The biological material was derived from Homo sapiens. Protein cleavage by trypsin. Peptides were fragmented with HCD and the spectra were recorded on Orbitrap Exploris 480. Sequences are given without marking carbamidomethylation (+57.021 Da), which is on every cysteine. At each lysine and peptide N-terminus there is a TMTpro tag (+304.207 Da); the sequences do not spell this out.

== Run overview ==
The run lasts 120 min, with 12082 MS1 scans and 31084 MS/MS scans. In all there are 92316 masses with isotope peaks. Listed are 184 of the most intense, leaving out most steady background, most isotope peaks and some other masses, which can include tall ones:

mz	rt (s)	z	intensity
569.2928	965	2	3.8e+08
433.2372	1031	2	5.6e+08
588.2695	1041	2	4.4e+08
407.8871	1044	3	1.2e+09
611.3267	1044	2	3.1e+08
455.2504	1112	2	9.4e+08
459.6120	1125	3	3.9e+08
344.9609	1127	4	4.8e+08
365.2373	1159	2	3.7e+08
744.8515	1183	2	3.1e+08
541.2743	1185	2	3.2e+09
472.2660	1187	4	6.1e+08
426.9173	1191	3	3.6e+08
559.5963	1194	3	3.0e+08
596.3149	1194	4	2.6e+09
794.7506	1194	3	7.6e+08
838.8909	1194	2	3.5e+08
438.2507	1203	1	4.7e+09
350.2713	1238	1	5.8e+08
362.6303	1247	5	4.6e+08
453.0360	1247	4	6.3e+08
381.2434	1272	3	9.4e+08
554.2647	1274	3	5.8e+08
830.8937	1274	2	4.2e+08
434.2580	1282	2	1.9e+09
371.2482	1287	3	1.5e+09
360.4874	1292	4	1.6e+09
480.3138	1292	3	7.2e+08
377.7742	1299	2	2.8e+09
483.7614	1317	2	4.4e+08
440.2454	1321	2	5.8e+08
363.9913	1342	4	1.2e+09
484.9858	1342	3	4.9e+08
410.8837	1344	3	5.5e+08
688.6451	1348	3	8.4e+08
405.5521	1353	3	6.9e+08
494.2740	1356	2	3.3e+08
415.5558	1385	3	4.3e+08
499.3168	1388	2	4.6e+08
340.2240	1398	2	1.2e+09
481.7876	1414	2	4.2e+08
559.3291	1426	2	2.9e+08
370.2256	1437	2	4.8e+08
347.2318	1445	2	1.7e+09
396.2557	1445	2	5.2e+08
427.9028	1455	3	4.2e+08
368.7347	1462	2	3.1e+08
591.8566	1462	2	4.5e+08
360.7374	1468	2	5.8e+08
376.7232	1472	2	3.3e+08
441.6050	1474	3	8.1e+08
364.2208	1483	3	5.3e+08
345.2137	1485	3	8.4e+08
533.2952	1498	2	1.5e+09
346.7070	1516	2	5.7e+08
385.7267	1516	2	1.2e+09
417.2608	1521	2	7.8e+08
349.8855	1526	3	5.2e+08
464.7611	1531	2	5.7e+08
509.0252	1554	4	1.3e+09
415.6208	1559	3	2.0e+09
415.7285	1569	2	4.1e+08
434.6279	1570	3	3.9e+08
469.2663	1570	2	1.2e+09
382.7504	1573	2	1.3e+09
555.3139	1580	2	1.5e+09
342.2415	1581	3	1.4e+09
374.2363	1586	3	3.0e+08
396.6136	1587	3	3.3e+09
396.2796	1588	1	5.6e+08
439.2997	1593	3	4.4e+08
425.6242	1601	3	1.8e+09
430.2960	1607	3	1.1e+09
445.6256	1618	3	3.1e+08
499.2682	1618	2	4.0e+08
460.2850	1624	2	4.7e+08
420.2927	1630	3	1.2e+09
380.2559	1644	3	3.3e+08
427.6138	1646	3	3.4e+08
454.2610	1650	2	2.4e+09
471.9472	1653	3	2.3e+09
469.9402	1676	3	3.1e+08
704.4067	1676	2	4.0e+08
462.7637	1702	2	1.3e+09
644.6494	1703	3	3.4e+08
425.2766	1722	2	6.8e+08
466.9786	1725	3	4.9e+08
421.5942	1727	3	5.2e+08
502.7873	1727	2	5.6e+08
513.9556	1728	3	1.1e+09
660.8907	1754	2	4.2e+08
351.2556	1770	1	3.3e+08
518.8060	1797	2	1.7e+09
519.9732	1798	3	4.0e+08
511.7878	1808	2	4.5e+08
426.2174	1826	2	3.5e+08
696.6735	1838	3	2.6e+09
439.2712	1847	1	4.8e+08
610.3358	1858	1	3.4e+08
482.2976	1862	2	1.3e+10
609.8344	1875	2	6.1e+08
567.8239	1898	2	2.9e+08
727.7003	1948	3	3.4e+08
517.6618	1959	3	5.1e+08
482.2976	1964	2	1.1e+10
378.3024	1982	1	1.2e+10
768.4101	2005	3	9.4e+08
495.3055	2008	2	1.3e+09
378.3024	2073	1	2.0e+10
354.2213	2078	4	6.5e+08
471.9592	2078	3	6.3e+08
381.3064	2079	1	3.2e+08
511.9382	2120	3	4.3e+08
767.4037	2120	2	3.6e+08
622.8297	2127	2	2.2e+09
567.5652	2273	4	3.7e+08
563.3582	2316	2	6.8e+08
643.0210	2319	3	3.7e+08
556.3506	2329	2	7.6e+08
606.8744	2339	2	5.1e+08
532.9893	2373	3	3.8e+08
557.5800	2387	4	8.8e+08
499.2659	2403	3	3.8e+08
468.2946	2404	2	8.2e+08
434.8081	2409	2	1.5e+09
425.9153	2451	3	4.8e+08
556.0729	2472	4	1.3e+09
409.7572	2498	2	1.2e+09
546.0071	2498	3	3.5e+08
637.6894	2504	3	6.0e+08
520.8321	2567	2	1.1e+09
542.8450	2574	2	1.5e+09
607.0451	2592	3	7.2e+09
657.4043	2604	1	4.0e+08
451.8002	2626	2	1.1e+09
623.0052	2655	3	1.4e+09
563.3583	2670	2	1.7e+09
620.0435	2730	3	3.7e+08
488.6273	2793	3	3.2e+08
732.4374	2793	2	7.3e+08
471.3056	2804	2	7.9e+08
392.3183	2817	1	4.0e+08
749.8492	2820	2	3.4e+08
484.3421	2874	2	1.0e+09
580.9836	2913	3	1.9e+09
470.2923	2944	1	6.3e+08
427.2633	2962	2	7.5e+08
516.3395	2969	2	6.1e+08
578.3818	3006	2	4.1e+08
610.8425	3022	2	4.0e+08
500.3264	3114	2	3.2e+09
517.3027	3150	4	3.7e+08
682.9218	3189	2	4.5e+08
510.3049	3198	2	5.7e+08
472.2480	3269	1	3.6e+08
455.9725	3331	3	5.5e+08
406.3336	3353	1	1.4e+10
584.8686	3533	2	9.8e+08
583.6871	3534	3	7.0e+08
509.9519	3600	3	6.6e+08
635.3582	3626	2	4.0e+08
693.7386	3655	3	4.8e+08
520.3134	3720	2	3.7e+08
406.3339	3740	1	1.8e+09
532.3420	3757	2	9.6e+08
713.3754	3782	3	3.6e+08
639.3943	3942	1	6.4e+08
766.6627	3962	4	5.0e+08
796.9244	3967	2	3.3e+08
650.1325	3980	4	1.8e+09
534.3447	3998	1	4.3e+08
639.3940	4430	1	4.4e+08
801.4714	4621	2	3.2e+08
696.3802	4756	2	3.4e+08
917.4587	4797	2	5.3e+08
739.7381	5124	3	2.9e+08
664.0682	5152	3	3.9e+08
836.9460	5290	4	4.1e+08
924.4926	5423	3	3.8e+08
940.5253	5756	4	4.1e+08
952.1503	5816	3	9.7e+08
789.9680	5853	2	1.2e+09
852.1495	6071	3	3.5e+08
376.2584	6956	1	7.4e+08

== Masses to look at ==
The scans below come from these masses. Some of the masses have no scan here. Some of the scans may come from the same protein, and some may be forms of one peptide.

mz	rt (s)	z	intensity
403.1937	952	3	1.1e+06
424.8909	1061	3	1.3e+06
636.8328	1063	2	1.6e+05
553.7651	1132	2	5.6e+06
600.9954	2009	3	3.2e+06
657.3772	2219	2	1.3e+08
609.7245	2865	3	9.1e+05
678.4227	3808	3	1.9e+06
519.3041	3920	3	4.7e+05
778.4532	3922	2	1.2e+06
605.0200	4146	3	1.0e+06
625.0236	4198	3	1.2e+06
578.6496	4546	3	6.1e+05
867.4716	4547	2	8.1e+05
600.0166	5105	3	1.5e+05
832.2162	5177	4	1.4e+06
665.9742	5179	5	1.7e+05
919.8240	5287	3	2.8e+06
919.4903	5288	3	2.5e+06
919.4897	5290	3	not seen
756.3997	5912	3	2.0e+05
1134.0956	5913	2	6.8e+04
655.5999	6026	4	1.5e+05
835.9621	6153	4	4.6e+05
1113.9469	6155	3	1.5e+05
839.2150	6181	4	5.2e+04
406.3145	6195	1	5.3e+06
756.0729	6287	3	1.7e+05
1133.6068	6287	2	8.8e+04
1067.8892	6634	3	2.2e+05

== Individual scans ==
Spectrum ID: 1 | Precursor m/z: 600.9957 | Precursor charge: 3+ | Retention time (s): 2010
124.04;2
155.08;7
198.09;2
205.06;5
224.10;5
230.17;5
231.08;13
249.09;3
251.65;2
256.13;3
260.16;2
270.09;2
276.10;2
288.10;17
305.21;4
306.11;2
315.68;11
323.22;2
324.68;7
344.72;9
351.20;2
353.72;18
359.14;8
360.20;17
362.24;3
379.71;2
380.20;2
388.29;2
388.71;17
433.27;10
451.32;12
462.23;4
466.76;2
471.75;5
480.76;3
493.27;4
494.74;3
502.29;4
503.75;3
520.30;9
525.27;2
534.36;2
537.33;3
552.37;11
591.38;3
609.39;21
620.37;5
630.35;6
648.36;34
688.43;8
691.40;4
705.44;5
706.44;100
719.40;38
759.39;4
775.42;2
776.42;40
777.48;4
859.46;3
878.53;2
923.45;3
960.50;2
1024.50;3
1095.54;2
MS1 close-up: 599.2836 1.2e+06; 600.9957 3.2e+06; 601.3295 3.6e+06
Interpreted peaks: y1 = 451.32 | y2 = 552.37 | y3 = 609.39 | y4 = 706.44 | y4(2+) = 353.72 | y5 = 777.48 | y6 = 878.53 | b1 = 362.24 | b2 = 433.27 | b3 = 520.30 | b4 = 648.36 | b5 = 719.40 | b6 = 776.42 | b7 = 923.45 | b8 = 1024.50 | b9 = 1095.54 | y2-H2O = 534.36 | y3-H2O = 591.38 | y4-H2O = 688.43 | y4-H2O(2+) = 344.72 | b3-H2O = 502.29 | b4-H2O = 630.35 | b6-NH3 = 759.39 | b7-CH4SO = 859.46 | b8-CH4SO = 960.50 | a4 = 620.37 | a5 = 691.40 | internal PG = 155.08 | internal GM(ox) = 205.06 | internal M(ox)T-H2O = 231.08 | internal M(ox)T = 249.09 | internal PGT = 256.13 | internal AGM(ox) = 276.10 | internal GM(ox)T-H2O = 288.10 | internal GM(ox)T = 306.11 | cleaved tag = 305.21
Best match: GASQAGM(ox)TAPGTK
Conf.: 99%
Protein: Calponin-1 (CNN1, P51911)

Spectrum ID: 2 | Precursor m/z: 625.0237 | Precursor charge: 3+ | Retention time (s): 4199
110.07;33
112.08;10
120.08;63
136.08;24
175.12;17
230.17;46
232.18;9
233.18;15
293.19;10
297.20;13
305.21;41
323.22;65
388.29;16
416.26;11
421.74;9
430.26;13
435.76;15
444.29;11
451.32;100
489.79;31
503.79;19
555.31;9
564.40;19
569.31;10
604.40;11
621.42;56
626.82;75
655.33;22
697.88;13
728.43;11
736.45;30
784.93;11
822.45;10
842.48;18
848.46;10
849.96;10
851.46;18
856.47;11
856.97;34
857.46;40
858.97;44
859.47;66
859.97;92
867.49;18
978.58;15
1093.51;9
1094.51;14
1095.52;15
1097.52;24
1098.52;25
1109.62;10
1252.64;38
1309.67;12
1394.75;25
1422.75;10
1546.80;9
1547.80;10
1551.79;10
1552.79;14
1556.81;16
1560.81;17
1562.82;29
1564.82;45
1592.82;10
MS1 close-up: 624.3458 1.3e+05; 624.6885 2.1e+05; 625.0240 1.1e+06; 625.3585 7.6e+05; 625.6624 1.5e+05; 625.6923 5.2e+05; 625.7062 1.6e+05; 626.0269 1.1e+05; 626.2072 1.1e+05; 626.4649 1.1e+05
Interpreted peaks: y1 = 451.32 | y2 = 564.40 | y3 = 621.42 | y4 = 736.45 | y5 = 867.49 | b5(2+) = 430.26 | b6(2+) = 503.79 | b7(2+) = 569.31 | b8 = 1252.64 | b8(2+) = 626.82 | b9 = 1309.67 | b9(2+) = 655.33 | b10 = 1422.75 | y3-NH3 = 604.40 | y10-H2O = 1394.75 | y10-H2O(2+) = 697.88 | b4-NH3 = 728.43 | b5-NH3 = 842.48 | b5-NH3(2+) = 421.74 | immonium F = 120.08 | cleaved tag = 305.21
Best match: RIGNNFMDGLK
Conf.: 99%
Protein: Calponin-1 (CNN1, P51911)

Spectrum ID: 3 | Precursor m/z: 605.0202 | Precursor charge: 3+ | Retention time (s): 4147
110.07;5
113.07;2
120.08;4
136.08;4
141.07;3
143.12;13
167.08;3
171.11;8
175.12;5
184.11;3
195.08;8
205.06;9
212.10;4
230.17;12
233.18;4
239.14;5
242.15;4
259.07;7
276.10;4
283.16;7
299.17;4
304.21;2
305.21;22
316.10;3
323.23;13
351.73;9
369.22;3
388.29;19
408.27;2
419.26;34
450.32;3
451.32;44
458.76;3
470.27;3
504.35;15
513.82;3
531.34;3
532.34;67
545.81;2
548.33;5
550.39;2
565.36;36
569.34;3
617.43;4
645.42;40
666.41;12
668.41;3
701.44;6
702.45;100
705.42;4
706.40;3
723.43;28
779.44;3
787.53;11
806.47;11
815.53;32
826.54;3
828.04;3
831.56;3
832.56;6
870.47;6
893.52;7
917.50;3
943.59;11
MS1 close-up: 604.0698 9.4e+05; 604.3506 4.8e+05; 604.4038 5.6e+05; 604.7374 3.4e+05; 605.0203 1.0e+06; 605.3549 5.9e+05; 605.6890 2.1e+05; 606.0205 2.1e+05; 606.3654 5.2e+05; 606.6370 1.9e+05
Interpreted peaks: y1 = 451.32 | y2 = 565.36 | y3 = 666.41 | y4 = 723.43 | y5 = 870.47 | b1 = 419.26 | b2 = 532.34 | b3 = 645.42 | b4 = 702.45 | b5 = 815.53 | b6 = 943.59 | y2-NH3 = 548.33 | y4-H2O = 705.42 | y4-NH3 = 706.40 | y5-CH4SO = 806.47 | a2 = 504.35 | a3 = 617.43 | a5 = 787.53 | internal IG-CO = 143.12 | internal IG = 171.11 | internal M(ox)G = 205.06 | internal LQ = 242.15 | internal QM(ox) = 276.10 | internal GLQ = 299.17 | cleaved tag = 305.21
Best match: NIIGLQM(ox)GTNK
Conf.: 99%
Protein: Calponin-1 (CNN1, P51911)

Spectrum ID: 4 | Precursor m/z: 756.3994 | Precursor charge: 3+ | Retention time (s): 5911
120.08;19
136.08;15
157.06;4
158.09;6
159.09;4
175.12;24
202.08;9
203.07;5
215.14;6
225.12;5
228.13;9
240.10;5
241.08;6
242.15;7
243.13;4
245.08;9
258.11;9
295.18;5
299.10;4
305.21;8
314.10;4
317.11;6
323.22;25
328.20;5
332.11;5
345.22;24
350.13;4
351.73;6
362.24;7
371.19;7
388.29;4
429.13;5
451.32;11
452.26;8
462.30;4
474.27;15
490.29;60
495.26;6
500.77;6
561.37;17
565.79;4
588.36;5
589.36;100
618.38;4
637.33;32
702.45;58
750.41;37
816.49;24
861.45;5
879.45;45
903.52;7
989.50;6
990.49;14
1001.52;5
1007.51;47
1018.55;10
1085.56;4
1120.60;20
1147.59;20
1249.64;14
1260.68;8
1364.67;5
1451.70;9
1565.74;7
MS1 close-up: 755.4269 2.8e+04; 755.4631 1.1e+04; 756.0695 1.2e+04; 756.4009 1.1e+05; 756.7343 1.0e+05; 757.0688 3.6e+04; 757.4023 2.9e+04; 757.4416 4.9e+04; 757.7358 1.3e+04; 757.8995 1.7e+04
Interpreted peaks: y1 = 175.12 | y3 = 345.22 | y4 = 474.27 | y5 = 637.33 | y6 = 750.41 | y7 = 879.45 | y8 = 1007.51 | y9 = 1120.60 | y10 = 1249.64 | y11 = 1364.67 | y12 = 1451.70 | y13 = 1565.74 | b1 = 362.24 | b2 = 490.29 | b3 = 589.36 | b4 = 702.45 | b5 = 816.49 | b6 = 903.52 | b7 = 1018.55 | b8 = 1147.59 | b9 = 1260.68 | y1-NH3 = 158.09 | y3-NH3 = 328.20 | y7-H2O = 861.45 | y8-H2O = 989.50 | y8-NH3 = 990.49 | y8-H2O(2+) = 495.26 | b7-NH3 = 1001.52 | a2 = 462.30 | a3 = 561.37 | internal NS = 202.08 | internal SD = 203.07 | internal EL-CO = 215.14 | internal EL-H2O = 225.12 | internal QV = 228.13 | internal QE-H2O = 240.10 | internal LQ = 242.15 | internal EL = 243.13 | internal DE = 245.08 | internal QE = 258.11 | internal NSD-H2O = 299.10 | internal SDE-H2O = 314.10 | internal NSD = 317.11 | internal SDE = 332.11 | internal YEG = 350.13 | internal ELQ = 371.19 | immonium Y = 136.08 | cleaved tag = 305.21
Best match: GQVLNSDELQELYEGLR
Conf.: 99%
Protein: Pyridoxal kinase (PDXK, O00764)

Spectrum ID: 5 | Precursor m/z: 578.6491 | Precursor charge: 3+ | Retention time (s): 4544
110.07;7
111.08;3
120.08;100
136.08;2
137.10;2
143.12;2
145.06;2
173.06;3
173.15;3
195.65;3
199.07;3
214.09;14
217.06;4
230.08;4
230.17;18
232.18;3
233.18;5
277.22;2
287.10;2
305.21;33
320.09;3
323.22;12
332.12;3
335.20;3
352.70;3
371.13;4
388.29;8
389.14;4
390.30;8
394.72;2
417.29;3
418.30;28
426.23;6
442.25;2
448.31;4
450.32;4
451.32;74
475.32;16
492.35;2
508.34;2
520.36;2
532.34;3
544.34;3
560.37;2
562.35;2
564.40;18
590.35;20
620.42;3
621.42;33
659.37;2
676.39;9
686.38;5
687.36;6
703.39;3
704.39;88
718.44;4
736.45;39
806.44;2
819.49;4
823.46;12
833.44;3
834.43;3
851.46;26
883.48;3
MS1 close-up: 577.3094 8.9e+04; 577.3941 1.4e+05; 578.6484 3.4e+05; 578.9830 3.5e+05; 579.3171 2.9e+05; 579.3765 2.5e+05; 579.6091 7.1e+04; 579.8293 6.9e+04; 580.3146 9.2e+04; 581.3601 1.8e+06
Compared with scan 2, the neutral mass is about 139.12 Da lighter. Recurring here: that scan's y1, y2, y3 and y4.
Interpreted peaks: y1 = 451.32 | y2 = 564.40 | y3 = 621.42 | y4 = 736.45 | y5 = 883.48 | y5(2+) = 442.25 | b1 = 418.30 | b2 = 475.32 | b3 = 590.35 | b4 = 704.39 | b5 = 851.46 | y4-H2O = 718.44 | y5-CH4SO = 819.49 | b4-H2O = 686.38 | b4-NH3 = 687.36 | b5-H2O = 833.44 | b5-NH3 = 834.43 | a1 = 390.30 | a3 = 562.35 | a4 = 676.39 | a5 = 823.46 | internal GN(deam)-CO = 145.06 | internal GN(deam) = 173.06 | internal N(deam)N = 230.08 | internal GN(deam)N = 287.10 | internal M(ox)DG = 320.09 | immonium F = 120.08 | cleaved tag = 305.21
Best match: IGN(deam)NFM(ox)DGLK
Conf.: 98%
Protein: Calponin-1 (CNN1, P51911)

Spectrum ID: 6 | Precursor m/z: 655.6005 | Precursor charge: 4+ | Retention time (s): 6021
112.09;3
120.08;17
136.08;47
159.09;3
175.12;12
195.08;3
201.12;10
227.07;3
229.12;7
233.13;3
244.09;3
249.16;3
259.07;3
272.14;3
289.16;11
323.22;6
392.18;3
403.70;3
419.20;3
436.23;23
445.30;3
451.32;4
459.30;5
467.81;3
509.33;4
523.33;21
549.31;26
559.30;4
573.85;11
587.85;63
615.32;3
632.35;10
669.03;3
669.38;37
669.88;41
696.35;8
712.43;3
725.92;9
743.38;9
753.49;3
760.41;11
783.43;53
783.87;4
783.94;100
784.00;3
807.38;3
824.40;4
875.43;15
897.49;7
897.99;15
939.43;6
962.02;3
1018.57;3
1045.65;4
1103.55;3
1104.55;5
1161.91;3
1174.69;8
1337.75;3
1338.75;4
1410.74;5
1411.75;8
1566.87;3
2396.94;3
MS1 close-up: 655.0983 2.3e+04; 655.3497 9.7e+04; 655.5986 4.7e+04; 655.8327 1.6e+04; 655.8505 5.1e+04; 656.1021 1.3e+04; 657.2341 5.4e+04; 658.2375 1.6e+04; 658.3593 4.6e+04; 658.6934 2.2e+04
Interpreted peaks: y1 = 175.12 | y2 = 289.16 | y3 = 436.23 | y4 = 549.31 | y5 = 696.35 | y6 = 824.40 | y7 = 939.43 | b5(2+) = 459.30 | b6 = 1045.65 | b6(2+) = 523.33 | b7 = 1174.69 | b7(2+) = 587.85 | b8 = 1337.75 | b8(2+) = 669.38 | b9(2+) = 725.92 | b10(2+) = 783.43 | b12(2+) = 897.49 | y2-NH3 = 272.14 | y3-NH3 = 419.20 | y5-CH4SO = 632.35 | y6-CH4SO = 760.41 | y6-NH3 = 807.38 | y7-CH4SO = 875.43 | y9-CH4SO = 1103.55 | b4-NH3 = 753.49 | internal LD-CO = 201.12 | internal LD = 229.12 | internal DQ = 244.09 | internal YLD = 392.18 | immonium R-NH3 = 112.09 | immonium F = 120.08 | immonium Y = 136.08 | b8(2+) M+1 = 669.88 | b10(2+) M+1 = 783.94 | b12(2+) M+1 = 897.99 | y9-CH4SO M+1 = 1104.55 | b8 M+1 = 1338.75
Best match: RPVLFQEYLDIDQM(ox)IFNR as its M+2 isotope
Conf.: 99%
Protein: Amine oxidase [copper-containing] 3 (AOC3, Q16853)

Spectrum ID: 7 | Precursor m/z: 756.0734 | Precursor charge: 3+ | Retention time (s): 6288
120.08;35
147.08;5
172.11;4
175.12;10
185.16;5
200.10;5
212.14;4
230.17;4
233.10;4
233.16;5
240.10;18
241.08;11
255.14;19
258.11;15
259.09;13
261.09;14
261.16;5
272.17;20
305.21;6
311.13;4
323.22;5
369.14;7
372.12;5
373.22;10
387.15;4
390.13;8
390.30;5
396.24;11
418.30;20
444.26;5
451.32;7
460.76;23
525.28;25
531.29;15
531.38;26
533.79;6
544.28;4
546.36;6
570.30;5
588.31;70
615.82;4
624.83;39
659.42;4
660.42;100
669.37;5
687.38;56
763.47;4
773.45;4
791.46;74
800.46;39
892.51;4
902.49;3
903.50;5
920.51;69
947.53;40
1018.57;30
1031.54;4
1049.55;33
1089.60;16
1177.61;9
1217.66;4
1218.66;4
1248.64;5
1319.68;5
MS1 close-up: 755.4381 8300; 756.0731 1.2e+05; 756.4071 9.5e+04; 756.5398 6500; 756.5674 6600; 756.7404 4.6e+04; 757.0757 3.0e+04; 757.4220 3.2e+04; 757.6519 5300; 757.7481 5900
Interpreted peaks: y1 = 175.12 | y2 = 272.17 | y3 = 373.22 | y4 = 444.26 | y5 = 531.29 | y6 = 588.31 | y7 = 687.38 | y8 = 800.46 | y9 = 947.53 | y10 = 1018.57 | y11 = 1089.60 | y12 = 1217.66 | b1 = 418.30 | b2 = 531.38 | b3 = 660.42 | b4 = 791.46 | b5 = 920.51 | b6 = 1049.55 | b7 = 1177.61 | b8 = 1248.64 | b9 = 1319.68 | y2-NH3 = 255.14 | y6-H2O = 570.30 | y7-H2O = 669.37 | b4-H2O = 773.45 | b5-H2O = 902.49 | b6-H2O = 1031.54 | a1 = 390.30 | a4 = 763.47 | a5 = 892.51 | internal QA-CO = 172.11 | internal QA = 200.10 | internal EM-CO = 233.10 | internal FL-CO = 233.16 | internal EQ-H2O = 240.10 | internal EE-H2O = 241.08 | internal EQ = 258.11 | internal EE = 259.09 | internal EM = 261.09 | internal FL = 261.16 | internal EEQ-H2O = 369.14 | internal EME-H2O = 372.12 | internal EEQ = 387.15 | internal EME = 390.13 | immonium F = 120.08 | cleaved tag = 305.21 | y12 M+1 = 1218.66
Best match: LLEMEEQAAFLVGSATPR
Conf.: 99%
Protein: Amine oxidase [copper-containing] 3 (AOC3, Q16853)

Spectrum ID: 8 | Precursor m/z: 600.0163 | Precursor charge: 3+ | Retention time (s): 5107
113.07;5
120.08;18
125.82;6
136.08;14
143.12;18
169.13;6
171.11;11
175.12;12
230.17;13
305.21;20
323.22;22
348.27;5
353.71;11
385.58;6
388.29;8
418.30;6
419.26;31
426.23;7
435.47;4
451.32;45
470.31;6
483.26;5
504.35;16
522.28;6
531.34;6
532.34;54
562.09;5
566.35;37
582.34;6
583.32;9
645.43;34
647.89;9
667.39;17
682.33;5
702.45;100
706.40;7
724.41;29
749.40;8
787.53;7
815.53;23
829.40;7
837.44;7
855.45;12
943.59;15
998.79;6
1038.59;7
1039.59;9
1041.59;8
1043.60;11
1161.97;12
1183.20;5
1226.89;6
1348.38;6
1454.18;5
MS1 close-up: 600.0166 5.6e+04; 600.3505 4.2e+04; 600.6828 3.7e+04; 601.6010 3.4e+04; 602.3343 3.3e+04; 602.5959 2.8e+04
Compared with scan 3, the neutral mass is about 15.01 Da lighter. Recurring here: scan 3's b1, b2, b3, b4, b5, b6 and y1. Moved by the same mass: that scan's y5 to 855.45.
Interpreted peaks: y1 = 451.32 | y2 = 566.35 | y3 = 667.39 | y4 = 724.41 | y5 = 855.45 | b1 = 419.26 | b2 = 532.34 | b3 = 645.43 | b4 = 702.45 | b5 = 815.53 | b6 = 943.59 | y4-H2O = 706.40 | y4-H2O(2+) = 353.71 | y5-H2O = 837.44 | y6-H2O(2+) = 483.26 | a2 = 504.35 | a5 = 787.53 | internal IG-CO = 143.12 | internal IG = 171.11 | cleaved tag = 305.21
Best match: NIIGLQMGTN(deam)K
Conf.: 99%
Protein: Calponin-1 (CNN1, P51911)

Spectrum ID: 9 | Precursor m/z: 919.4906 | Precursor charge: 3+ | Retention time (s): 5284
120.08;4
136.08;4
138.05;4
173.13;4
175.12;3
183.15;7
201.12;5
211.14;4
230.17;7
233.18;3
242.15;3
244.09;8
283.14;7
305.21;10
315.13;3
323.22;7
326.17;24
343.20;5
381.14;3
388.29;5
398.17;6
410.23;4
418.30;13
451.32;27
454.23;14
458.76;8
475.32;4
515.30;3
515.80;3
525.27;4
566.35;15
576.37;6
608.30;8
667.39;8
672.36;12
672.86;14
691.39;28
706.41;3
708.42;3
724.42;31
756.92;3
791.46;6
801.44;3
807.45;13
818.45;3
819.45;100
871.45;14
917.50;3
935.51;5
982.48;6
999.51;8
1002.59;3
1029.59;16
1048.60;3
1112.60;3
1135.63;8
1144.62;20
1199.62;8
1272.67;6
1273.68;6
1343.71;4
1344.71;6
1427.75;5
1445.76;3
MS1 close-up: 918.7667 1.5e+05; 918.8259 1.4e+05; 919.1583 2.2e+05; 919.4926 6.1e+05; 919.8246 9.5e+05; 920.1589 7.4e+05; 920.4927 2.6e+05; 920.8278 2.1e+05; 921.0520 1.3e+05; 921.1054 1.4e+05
Interpreted peaks: y1 = 451.32 | y2 = 566.35 | y3 = 667.39 | y4 = 724.42 | y5 = 871.45 | y6 = 999.51 | y7 = 1112.60 | y8 = 1199.62 | b1 = 418.30 | b2 = 475.32 | b3 = 576.37 | b4 = 691.39 | b5 = 819.45 | b7 = 1029.59 | b8 = 1144.62 | b9 = 1272.67 | b10 = 1343.71 | y4-H2O = 706.41 | y5-CH4SO = 807.45 | y6-CH4SO = 935.51 | y6-NH3 = 982.48 | y7-CH4SO = 1048.60 | y8-CH4SO = 1135.63 | b5-H2O = 801.44 | a5 = 791.46 | internal IS-CO = 173.13 | internal PL-CO = 183.15 | internal IS = 201.12 | internal PL = 211.14 | internal LQ = 242.15 | internal DQ = 244.09 | internal DQA = 315.13 | internal PLD = 326.17 | internal DQPL = 454.23 | internal PLDQA = 525.27 | cleaved tag = 305.21 | b9 M+1 = 1273.68 | b10 M+1 = 1344.71
Best match: LGTDQPLDQATISLQM(ox)GTN(deam)K
Conf.: 99%
Protein: Calponin-1 (CNN1, P51911)

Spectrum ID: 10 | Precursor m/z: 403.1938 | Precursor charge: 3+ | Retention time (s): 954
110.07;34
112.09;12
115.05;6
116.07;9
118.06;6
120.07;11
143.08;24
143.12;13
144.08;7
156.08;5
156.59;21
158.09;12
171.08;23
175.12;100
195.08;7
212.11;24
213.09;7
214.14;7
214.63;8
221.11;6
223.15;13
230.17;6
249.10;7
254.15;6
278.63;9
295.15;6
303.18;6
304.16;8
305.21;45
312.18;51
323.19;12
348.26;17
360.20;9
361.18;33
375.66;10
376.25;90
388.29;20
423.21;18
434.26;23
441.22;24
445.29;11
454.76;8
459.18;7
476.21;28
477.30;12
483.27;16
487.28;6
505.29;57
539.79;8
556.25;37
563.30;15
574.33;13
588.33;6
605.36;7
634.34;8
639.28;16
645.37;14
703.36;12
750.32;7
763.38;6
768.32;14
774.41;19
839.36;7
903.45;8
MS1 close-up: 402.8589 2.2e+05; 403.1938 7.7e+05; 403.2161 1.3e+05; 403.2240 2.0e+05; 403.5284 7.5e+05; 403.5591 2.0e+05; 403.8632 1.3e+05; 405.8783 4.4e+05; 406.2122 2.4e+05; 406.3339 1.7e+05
Interpreted peaks: y1 = 175.12 | y2 = 312.18 | y2(2+) = 156.59 | y3 = 441.22 | y3(2+) = 221.11 | y4 = 556.25 | y4(2+) = 278.63 | b1 = 376.25 | b2 = 505.29 | y1-NH3 = 158.09 | y2-NH3 = 295.15 | y3-H2O = 423.21 | y3-H2O(2+) = 212.11 | y5-CH4SO = 639.28 | y6-CH4SO = 768.32 | b2-H2O = 487.28 | b3-CH4SO = 588.33 | b4-CH4SO = 703.36 | a1 = 348.26 | a2 = 477.30 | immonium H = 110.07 | immonium R-NH3 = 112.09 | cleaved tag = 305.21
Best match: AEM(ox)DEHR
Conf.: 99%
Protein: Serine/threonine-protein kinase TAO1 (TAOK1, Q7L7X3) (or a close relative)

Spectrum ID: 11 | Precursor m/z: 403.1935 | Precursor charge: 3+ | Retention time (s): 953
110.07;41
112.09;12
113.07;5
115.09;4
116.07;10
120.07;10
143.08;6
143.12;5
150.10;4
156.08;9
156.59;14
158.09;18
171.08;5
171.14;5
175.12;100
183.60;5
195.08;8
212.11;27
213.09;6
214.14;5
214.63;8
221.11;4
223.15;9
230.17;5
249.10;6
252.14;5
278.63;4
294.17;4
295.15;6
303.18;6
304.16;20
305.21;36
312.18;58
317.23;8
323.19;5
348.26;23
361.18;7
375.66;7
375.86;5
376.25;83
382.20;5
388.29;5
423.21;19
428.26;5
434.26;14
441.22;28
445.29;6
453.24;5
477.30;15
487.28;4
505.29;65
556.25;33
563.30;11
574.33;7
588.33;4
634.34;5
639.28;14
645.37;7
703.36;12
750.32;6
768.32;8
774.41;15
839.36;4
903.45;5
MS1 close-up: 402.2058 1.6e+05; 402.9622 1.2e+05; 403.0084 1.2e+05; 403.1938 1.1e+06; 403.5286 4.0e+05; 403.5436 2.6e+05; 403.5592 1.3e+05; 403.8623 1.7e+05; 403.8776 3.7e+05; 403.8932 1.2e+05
The same precursor as scan 10 and at about the same time. The peaks in common include that scan's b2, y1, y2, y2(2+), y3, y3(2+), y4 and y4(2+).
Interpreted peaks: y1 = 175.12 | y2 = 312.18 | y2(2+) = 156.59 | y3 = 441.22 | y3(2+) = 221.11 | y4 = 556.25 | y4(2+) = 278.63 | b1 = 376.25 | b2 = 505.29 | y1-NH3 = 158.09 | y2-H2O = 294.17 | y2-NH3 = 295.15 | y3-H2O = 423.21 | y3-H2O(2+) = 212.11 | y5-CH4SO = 639.28 | y6-CH4SO = 768.32 | b2-H2O = 487.28 | b3-CH4SO = 588.33 | b4-CH4SO = 703.36 | a1 = 348.26 | a2 = 477.30 | immonium H = 110.07 | immonium R-NH3 = 112.09 | cleaved tag = 305.21
Best match: AEM(ox)DEHR
Conf.: 99%
Protein: Serine/threonine-protein kinase TAO1 (TAOK1, Q7L7X3) (or a close relative)

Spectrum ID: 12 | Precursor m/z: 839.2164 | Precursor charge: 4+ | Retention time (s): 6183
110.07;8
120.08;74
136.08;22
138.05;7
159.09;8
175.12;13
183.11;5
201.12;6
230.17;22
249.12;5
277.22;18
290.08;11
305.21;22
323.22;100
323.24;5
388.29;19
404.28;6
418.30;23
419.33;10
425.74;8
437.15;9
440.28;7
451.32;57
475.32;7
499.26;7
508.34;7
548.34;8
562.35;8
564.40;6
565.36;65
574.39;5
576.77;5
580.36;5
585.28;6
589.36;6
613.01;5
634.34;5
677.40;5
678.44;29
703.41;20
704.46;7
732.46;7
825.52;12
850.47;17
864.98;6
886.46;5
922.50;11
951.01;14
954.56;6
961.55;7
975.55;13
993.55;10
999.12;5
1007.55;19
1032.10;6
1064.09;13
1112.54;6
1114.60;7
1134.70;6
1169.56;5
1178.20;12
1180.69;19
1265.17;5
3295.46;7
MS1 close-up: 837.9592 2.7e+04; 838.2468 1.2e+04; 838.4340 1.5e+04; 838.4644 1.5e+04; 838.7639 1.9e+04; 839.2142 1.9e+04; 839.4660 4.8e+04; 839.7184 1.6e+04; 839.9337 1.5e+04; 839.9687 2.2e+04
Interpreted peaks: none
Best match: none found

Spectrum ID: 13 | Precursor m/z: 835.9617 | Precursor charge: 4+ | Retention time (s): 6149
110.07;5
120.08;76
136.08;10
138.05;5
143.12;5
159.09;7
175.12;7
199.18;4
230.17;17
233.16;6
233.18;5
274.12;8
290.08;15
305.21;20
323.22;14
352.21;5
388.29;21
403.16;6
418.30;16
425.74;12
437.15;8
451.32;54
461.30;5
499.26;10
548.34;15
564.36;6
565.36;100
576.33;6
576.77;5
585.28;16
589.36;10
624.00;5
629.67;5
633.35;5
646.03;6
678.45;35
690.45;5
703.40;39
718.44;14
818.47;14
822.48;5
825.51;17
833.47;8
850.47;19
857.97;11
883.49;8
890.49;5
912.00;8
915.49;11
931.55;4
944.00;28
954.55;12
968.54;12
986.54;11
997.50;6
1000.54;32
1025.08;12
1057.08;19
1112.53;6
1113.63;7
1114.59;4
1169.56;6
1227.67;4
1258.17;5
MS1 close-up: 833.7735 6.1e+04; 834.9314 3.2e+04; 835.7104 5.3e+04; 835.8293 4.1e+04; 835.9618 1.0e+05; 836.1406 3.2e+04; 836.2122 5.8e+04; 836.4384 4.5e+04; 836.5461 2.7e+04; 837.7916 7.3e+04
Interpreted peaks: y1 = 451.32 | y2 = 565.36 | y3 = 678.45 | y4 = 825.51 | y5 = 954.55 | y6 = 1114.59 | y7 = 1227.67 | b1 = 418.30 | b3 = 589.36 | b4 = 703.40 | b5 = 850.47 | b6 = 997.50 | b7 = 1112.53 | b8 = 1169.56 | b10(2+) = 857.97 | b11(2+) = 915.49 | b12(2+) = 944.00 | b13(2+) = 1000.54 | b14(2+) = 1057.08 | b15(2+) = 1113.63 | b17(2+) = 1258.17 | y2-NH3 = 548.34 | a5 = 822.48 | internal LC = 274.12 | internal CE = 290.08 | internal LCE = 403.16 | internal CEF = 437.15 | internal DGLK = 718.44 | immonium F = 120.08 | cleaved tag = 305.21
Best match: IGNNFM(ox)DGLKDGIILCEFINK as its M+1 isotope
Conf.: 99%
Protein: Calponin-1 (CNN1, P51911)

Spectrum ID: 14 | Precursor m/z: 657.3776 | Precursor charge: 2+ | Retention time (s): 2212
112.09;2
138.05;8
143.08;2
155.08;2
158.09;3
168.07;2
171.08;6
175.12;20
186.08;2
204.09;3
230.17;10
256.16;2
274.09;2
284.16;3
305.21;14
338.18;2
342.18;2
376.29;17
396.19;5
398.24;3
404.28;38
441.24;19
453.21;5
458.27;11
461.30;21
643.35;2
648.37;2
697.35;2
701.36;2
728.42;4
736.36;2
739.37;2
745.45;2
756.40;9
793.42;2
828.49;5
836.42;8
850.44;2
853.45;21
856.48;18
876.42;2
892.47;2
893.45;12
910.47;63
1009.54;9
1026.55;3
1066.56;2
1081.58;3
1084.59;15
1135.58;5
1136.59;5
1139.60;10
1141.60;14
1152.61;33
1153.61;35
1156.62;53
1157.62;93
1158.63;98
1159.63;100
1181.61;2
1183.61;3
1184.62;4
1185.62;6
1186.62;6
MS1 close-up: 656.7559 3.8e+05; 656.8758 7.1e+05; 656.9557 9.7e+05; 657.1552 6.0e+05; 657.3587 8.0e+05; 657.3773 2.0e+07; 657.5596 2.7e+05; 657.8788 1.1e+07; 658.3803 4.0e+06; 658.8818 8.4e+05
Interpreted peaks: y1 = 175.12 | y4 = 458.27 | y6 = 643.35 | y7 = 756.40 | y8 = 853.45 | y9 = 910.47 | b1 = 404.28 | b2 = 461.30 | b5 = 728.42 | b6 = 856.48 | b8 = 1026.55 | y1-NH3 = 158.09 | y4-NH3 = 441.24 | y7-NH3 = 739.37 | y8-NH3 = 836.42 | y9-NH3 = 893.45 | a1 = 376.29 | a6 = 828.49 | prec-H2O(2+) = 648.37 | internal P(ox)GL = 284.16 | internal PP(ox)GQ = 396.19 | immonium R-NH3 = 112.09 | cleaved tag = 305.21
Best match: VGPP(ox)GQP(ox)GLR
Conf.: 75%
Competing matches: something unlisted 25%
Protein: Collagen alpha-2(VIII) chain (COL8A2, P25067), if the peptide is right

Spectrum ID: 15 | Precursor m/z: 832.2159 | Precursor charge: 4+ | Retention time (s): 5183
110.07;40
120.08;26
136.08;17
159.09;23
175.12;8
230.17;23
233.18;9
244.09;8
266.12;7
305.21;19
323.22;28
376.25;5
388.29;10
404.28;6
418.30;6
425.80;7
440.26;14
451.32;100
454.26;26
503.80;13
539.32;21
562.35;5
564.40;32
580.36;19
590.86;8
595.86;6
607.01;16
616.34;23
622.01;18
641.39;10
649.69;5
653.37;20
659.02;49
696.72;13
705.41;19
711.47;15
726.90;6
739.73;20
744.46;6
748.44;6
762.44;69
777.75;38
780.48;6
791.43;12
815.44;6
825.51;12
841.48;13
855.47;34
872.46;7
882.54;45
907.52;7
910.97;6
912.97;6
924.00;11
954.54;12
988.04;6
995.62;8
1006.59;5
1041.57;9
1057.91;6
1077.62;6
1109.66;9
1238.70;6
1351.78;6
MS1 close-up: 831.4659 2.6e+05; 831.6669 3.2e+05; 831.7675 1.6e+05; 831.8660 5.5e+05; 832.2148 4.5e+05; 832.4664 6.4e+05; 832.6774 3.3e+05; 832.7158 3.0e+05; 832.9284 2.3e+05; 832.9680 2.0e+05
Interpreted peaks: y1 = 451.32 | y2 = 564.40 | y3 = 711.47 | y4 = 825.51 | y5 = 882.54 | y6 = 995.62 | y7 = 1109.66 | y8 = 1238.70 | y9 = 1351.78 | b2(2+) = 425.80 | b5(2+) = 590.86 | b6(2+) = 641.39 | b7(2+) = 705.41 | b8(2+) = 762.44 | b9(2+) = 855.47 | b10(2+) = 924.00 | b10(3+) = 616.34 | b11(2+) = 988.04 | b11(3+) = 659.02 | b12(3+) = 696.72 | b13(3+) = 739.73 | b14(3+) = 777.75 | b15(3+) = 815.44 | b17(3+) = 872.46 | internal NE = 244.09 | internal HQ = 266.12 | immonium H = 110.07 | immonium F = 120.08 | immonium W = 159.09 | cleaved tag = 305.21
Best match: KINESTQNWHQLENIGNFIK
Conf.: 99%
Protein: Calponin-1 (CNN1, P51911)

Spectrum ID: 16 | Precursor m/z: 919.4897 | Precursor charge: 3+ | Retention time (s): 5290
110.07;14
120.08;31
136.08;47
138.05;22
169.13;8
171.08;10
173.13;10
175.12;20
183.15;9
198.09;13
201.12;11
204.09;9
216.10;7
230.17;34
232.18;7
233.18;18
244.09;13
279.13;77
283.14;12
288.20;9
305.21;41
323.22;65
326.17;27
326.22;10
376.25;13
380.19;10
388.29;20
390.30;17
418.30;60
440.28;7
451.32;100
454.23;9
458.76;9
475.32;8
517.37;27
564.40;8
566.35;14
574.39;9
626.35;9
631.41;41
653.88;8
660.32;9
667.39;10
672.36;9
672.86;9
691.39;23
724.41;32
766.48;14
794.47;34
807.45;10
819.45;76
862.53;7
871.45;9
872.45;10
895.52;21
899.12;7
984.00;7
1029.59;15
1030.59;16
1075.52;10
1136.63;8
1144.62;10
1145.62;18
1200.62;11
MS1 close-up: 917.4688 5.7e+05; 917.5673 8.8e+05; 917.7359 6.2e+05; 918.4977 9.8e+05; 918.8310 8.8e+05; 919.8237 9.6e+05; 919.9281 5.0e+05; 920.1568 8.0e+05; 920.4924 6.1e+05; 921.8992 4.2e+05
The same precursor as scan 9 and at about the same time. Recurring here: that scan's b5, b7, b8, y1, y2, y3, y4 and y5.
Interpreted peaks: y1 = 451.32 | y2 = 566.35 | y3 = 667.39 | y4 = 724.41 | y5 = 871.45 | b1 = 418.30 | b2 = 475.32 | b4 = 691.39 | b5 = 819.45 | b7 = 1029.59 | b8 = 1144.62 | y5-CH4SO = 807.45 | a1 = 390.30 | internal PLD = 326.17 | internal DQPL = 454.23 | cleaved tag = 305.21 | y5 M+1 = 872.45 | b7 M+1 = 1030.59
Best match: LGTDQPLDQATISLQM(ox)GTN(deam)K
Conf.: 99%
Protein: Calponin-1 (CNN1, P51911)

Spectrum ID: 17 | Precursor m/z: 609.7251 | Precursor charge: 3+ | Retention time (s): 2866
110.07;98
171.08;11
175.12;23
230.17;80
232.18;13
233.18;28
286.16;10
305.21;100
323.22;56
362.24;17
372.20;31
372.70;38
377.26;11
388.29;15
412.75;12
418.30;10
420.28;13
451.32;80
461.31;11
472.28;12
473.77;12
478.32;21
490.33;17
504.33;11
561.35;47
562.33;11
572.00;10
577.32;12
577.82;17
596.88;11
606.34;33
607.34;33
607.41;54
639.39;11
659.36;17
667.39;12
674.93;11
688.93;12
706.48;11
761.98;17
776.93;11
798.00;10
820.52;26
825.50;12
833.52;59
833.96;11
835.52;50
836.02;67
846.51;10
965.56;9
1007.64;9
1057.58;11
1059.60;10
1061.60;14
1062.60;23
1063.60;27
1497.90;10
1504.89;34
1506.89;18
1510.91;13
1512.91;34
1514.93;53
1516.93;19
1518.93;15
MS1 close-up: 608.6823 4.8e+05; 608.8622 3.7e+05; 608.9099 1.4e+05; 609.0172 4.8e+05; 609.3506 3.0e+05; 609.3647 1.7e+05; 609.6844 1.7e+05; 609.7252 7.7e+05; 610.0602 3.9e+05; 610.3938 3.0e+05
Interpreted peaks: y1 = 451.32 | y3 = 607.41 | y4 = 706.48 | y5 = 820.52 | b1 = 362.24 | b4 = 1007.64 | b4(2+) = 504.33 | b5(2+) = 561.35 | b7(2+) = 639.39 | b8(2+) = 688.93 | cleaved tag = 305.21
Best match: GNKVNVGVK
Conf.: 99%
Protein: Calponin-1 (CNN1, P51911)

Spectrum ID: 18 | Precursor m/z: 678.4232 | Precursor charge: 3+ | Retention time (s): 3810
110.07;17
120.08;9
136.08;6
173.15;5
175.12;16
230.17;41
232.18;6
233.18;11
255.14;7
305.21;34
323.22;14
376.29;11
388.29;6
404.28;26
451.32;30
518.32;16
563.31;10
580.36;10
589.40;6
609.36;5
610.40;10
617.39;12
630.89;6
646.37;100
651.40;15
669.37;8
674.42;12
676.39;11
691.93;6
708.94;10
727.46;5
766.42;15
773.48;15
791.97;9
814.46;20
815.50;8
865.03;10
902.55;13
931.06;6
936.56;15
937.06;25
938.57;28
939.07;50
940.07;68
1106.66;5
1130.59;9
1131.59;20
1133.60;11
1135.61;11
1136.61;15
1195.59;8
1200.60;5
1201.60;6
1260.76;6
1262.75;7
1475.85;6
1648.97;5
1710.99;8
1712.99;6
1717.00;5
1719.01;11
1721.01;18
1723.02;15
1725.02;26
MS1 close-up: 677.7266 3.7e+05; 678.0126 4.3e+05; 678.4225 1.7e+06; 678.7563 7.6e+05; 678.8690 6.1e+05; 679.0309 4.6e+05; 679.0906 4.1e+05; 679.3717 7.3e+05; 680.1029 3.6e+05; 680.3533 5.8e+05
Interpreted peaks: none
Best match: unknown

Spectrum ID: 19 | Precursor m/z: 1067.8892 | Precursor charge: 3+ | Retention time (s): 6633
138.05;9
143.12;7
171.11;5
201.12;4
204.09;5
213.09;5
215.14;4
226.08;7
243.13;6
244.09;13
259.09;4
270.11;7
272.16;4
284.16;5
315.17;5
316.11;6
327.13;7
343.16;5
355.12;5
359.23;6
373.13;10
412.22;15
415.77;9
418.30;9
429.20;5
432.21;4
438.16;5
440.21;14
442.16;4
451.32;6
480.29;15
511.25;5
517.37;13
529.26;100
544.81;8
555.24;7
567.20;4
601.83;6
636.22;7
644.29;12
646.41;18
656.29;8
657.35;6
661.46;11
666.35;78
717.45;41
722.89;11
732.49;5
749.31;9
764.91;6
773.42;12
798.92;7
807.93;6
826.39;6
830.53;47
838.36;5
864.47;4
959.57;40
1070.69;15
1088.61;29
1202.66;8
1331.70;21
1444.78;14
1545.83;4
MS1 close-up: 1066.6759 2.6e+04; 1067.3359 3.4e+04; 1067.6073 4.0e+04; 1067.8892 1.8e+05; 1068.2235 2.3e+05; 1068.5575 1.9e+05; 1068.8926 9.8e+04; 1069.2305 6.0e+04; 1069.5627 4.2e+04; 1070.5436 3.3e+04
Interpreted peaks: y5 = 432.21 | y6 = 529.26 | y7 = 644.29 | b1 = 418.30 | b2 = 517.37 | b3 = 646.41 | b4 = 717.45 | b5 = 830.53 | b6 = 959.57 | b7 = 1088.61 | b8 = 1202.66 | b9 = 1331.70 | b10 = 1444.78 | b11 = 1545.83 | internal LG-CO = 143.12 | internal LG = 171.11 | internal SL = 201.12 | internal DP = 213.09 | internal LT = 215.14 | internal EN-H2O = 226.08 | internal LE = 243.13 | internal EN = 244.09 | internal EE = 259.09 | internal PN(deam)G = 270.11 | internal SLA = 272.16 | internal AED = 316.11 | internal PN(deam)GG = 327.13 | internal N(deam)GGL = 343.16 | internal EEN-H2O = 355.12 | internal EEN = 373.13 | internal LAED = 429.20 | internal PN(deam)GGL = 440.21
Best match: LVEALEENELTSLAEDLLGLTDPN(deam)GGLA
Conf.: 95%
Protein: Tumor necrosis factor receptor type 1-associated DEATH domain protein (TRADD, Q15628)

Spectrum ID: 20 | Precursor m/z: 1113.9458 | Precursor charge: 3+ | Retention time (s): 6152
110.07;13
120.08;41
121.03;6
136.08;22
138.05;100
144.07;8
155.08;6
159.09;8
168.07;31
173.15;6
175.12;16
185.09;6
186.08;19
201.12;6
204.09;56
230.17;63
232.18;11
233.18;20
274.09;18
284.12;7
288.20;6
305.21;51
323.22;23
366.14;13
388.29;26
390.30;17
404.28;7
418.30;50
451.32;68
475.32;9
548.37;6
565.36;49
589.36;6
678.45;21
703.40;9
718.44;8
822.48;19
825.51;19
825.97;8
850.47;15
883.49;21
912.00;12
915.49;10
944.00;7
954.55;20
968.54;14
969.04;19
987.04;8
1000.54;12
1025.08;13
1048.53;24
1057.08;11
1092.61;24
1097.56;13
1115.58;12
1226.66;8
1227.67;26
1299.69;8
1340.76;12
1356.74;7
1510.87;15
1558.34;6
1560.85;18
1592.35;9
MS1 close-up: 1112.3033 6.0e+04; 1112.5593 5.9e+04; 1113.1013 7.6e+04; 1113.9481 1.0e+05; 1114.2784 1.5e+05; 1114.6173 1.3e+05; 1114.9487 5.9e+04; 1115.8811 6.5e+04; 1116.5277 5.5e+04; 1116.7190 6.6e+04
Relative to scan 5, this peptide measures about 1605.89 Da heavier. Shared peaks include that scan's b1, b2 and y1.
Interpreted peaks: y1 = 451.32 | y2 = 565.36 | y3 = 678.45 | y4 = 825.51 | y5 = 954.55 | y7 = 1227.67 | y8 = 1340.76 | y10 = 1510.87 | b1 = 418.30 | b2 = 475.32 | b3 = 589.36 | b4 = 703.40 | b5 = 850.47 | b11(2+) = 915.49 | b12(2+) = 944.00 | b13(2+) = 1000.54 | b14(2+) = 1057.08 | y6-NH3 = 1097.56 | b7-CH4SO = 1048.53 | a1 = 390.30 | a5 = 822.48 | prec-CH4SO(3+) = 1092.61 | internal DGLK = 718.44 | immonium F = 120.08 | cleaved tag = 305.21
Best match: IGNNFM(ox)DGLKDGIILCEFINK
Conf.: 99%
Protein: Calponin-1 (CNN1, P51911)

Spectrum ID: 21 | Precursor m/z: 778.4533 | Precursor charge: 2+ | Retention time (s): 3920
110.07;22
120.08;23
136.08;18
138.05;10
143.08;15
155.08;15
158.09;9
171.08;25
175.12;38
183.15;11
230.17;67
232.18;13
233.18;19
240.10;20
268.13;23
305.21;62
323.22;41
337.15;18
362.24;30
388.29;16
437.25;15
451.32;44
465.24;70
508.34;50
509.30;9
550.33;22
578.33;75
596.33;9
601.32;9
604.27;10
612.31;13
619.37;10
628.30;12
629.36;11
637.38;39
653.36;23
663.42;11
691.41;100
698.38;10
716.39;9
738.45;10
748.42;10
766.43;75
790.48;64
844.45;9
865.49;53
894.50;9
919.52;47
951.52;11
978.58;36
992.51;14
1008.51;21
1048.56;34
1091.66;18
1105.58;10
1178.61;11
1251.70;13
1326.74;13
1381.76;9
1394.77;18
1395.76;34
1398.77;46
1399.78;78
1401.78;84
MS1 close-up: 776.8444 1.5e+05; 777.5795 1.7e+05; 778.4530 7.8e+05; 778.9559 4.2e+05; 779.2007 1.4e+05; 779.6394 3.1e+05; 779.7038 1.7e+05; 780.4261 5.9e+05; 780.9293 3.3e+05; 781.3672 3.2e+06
Interpreted peaks: y1 = 451.32 | y2 = 508.34 | y3 = 637.38 | y4 = 766.43 | y5 = 865.49 | y6 = 978.58 | y7 = 1091.66 | b1 = 465.24 | b2 = 578.33 | b3 = 691.41 | b4 = 790.48 | b5 = 919.52 | b6 = 1048.56 | b7 = 1105.58 | y3-H2O = 619.37 | y4-H2O = 748.42 | a1 = 437.25 | a2 = 550.33 | a3 = 663.42 | cleaved tag = 305.21
Best match: CIIVEEGK
Conf.: 99%
Protein: Destrin (DSTN, P60981)

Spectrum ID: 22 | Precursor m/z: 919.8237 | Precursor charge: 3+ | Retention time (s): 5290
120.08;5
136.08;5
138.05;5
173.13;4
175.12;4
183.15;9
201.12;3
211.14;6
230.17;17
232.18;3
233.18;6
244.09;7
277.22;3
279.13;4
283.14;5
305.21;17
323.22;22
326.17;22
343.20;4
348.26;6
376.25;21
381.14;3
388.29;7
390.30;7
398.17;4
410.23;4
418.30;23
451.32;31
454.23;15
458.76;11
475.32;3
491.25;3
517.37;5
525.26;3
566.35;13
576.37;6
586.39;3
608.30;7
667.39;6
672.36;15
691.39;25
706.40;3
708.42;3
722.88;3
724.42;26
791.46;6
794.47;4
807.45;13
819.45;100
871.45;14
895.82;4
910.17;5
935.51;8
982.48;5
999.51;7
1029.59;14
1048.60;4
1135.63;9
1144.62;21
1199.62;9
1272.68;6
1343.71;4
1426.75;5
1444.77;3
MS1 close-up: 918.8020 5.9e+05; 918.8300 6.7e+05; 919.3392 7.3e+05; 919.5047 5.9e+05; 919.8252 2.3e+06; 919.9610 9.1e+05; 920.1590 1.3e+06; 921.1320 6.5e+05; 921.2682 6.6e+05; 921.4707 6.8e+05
Interpreted peaks: y1 = 451.32 | y2 = 566.35 | y3 = 667.39 | y4 = 724.42 | y5 = 871.45 | y6 = 999.51 | y8 = 1199.62 | b1 = 418.30 | b2 = 475.32 | b3 = 576.37 | b4 = 691.39 | b5 = 819.45 | b7 = 1029.59 | b8 = 1144.62 | b9 = 1272.68 | b10 = 1343.71 | b11 = 1444.77 | y4-H2O = 706.40 | y5-CH4SO = 807.45 | y6-CH4SO = 935.51 | y6-NH3 = 982.48 | y6-H2O(2+) = 491.25 | y7-CH4SO = 1048.60 | y8-CH4SO = 1135.63 | b11-H2O = 1426.75 | a1 = 390.30 | a5 = 791.46 | internal IS-CO = 173.13 | internal PL-CO = 183.15 | internal IS = 201.12 | internal PL = 211.14 | internal DQ = 244.09 | internal PLD = 326.17 | internal DQPL = 454.23 | internal PLDQA = 525.26 | cleaved tag = 305.21
Best match: LGTDQPLDQATISLQM(ox)GTN(deam)K as its M+1 isotope
Conf.: 90%
Protein: Calponin-1 (CNN1, P51911)

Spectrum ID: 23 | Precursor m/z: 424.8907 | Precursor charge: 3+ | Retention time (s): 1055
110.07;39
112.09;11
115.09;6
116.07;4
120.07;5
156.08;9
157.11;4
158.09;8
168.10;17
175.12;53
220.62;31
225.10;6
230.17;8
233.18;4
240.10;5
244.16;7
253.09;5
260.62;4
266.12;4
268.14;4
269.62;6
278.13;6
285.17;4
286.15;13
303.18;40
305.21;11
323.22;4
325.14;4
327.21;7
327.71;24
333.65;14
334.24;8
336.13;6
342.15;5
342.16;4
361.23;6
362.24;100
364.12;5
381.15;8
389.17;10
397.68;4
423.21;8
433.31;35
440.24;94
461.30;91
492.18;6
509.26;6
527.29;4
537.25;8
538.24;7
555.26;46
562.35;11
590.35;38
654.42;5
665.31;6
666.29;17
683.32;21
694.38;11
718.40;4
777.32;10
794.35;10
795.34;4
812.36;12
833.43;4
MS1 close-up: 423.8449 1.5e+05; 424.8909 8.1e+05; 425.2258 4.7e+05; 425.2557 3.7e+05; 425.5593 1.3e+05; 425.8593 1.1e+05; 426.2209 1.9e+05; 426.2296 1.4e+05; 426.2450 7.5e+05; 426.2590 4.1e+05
Interpreted peaks: y1 = 175.12 | y2 = 303.18 | y3 = 440.24 | y3(2+) = 220.62 | y4 = 555.26 | y4(2+) = 278.13 | y5 = 683.32 | y5(2+) = 342.16 | y6 = 812.36 | b1 = 362.24 | b2 = 461.30 | b3 = 590.35 | b4 = 718.40 | b5 = 833.43 | y1-H2O = 157.11 | y1-NH3 = 158.09 | y2-H2O = 285.17 | y2-NH3 = 286.15 | y3-NH3 = 423.21 | y4-H2O = 537.25 | y4-NH3 = 538.24 | y4-NH3(2+) = 269.62 | y5-NH3 = 666.29 | y5-NH3(2+) = 333.65 | y6-H2O = 794.35 | y6-NH3 = 795.34 | y6-H2O(2+) = 397.68 | a1 = 334.24 | a2 = 433.31 | a3 = 562.35 | internal N(deam)H-CO = 225.10 | internal N(deam)H = 253.09 | internal HQ = 266.12 | internal QN(deam)H = 381.15 | immonium H = 110.07 | immonium R-NH3 = 112.09 | cleaved tag = 305.21
Best match: GVEQN(deam)HQR
Conf.: 99%
Protein: Protein sel-1 homolog 1 (SEL1L, Q9UBV2)

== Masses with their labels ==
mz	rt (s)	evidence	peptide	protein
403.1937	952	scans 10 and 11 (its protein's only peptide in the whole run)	AEM(ox)DEHR	TAOK1 (or a close relative) (rests on one peptide)
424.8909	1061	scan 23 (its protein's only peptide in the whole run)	GVEQN(deam)HQR	SEL1L (rests on one peptide)
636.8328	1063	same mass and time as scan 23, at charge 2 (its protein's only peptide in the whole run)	GVEQN(deam)HQR	SEL1L (rests on one peptide)
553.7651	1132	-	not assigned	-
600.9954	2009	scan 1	GASQAGM(ox)TAPGTK	CNN1
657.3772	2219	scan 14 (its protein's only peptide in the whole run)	VGPP(ox)GQP(ox)GLR (uncertain)	COL8A2, if the peptide is right (rests on one peptide)
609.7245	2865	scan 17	GNKVNVGVK	CNN1
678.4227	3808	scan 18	not assigned	-
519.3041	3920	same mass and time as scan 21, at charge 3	CIIVEEGK	DSTN
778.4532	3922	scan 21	CIIVEEGK	DSTN
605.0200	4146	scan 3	NIIGLQM(ox)GTNK	CNN1
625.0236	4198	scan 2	RIGNNFMDGLK	CNN1
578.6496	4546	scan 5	IGN(deam)NFM(ox)DGLK	CNN1
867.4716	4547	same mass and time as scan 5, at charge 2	IGN(deam)NFM(ox)DGLK	CNN1
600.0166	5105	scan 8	NIIGLQMGTN(deam)K	CNN1
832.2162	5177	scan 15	KINESTQNWHQLENIGNFIK	CNN1
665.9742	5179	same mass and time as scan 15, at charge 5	KINESTQNWHQLENIGNFIK	CNN1
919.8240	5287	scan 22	LGTDQPLDQATISLQM(ox)GTN(deam)K as its M+1 isotope	CNN1
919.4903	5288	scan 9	LGTDQPLDQATISLQM(ox)GTN(deam)K	CNN1
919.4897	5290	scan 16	LGTDQPLDQATISLQM(ox)GTN(deam)K	CNN1
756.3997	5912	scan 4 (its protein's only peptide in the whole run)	GQVLNSDELQELYEGLR	PDXK (rests on one peptide)
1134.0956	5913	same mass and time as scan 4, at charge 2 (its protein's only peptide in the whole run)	GQVLNSDELQELYEGLR	PDXK (rests on one peptide)
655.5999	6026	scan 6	RPVLFQEYLDIDQM(ox)IFNR as its M+2 isotope	AOC3
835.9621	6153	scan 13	IGNNFM(ox)DGLKDGIILCEFINK as its M+1 isotope	CNN1
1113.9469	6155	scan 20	IGNNFM(ox)DGLKDGIILCEFINK	CNN1
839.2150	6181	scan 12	not assigned	-
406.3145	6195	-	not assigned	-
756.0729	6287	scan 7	LLEMEEQAAFLVGSATPR	AOC3
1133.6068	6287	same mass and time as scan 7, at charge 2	LLEMEEQAAFLVGSATPR	AOC3
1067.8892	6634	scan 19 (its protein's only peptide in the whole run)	LVEALEENELTSLAEDLLGLTDPN(deam)GGLA	TRADD (rests on one peptide)

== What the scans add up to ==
- Scans 1, 2, 3, 5, 8, 9, 13, 15, 16, 17, 20 and 22: 8 peptides of Calponin-1 (CNN1, P51911). These scans cover residues 45-66, 74-93, 135-143, 162-172 and 193-225 of its 297 residues.
- Scans 6 and 7: 2 peptides of Amine oxidase [copper-containing] 3 (AOC3, Q16853). These scans cover residues 169-186 and 568-585 of its 763 residues.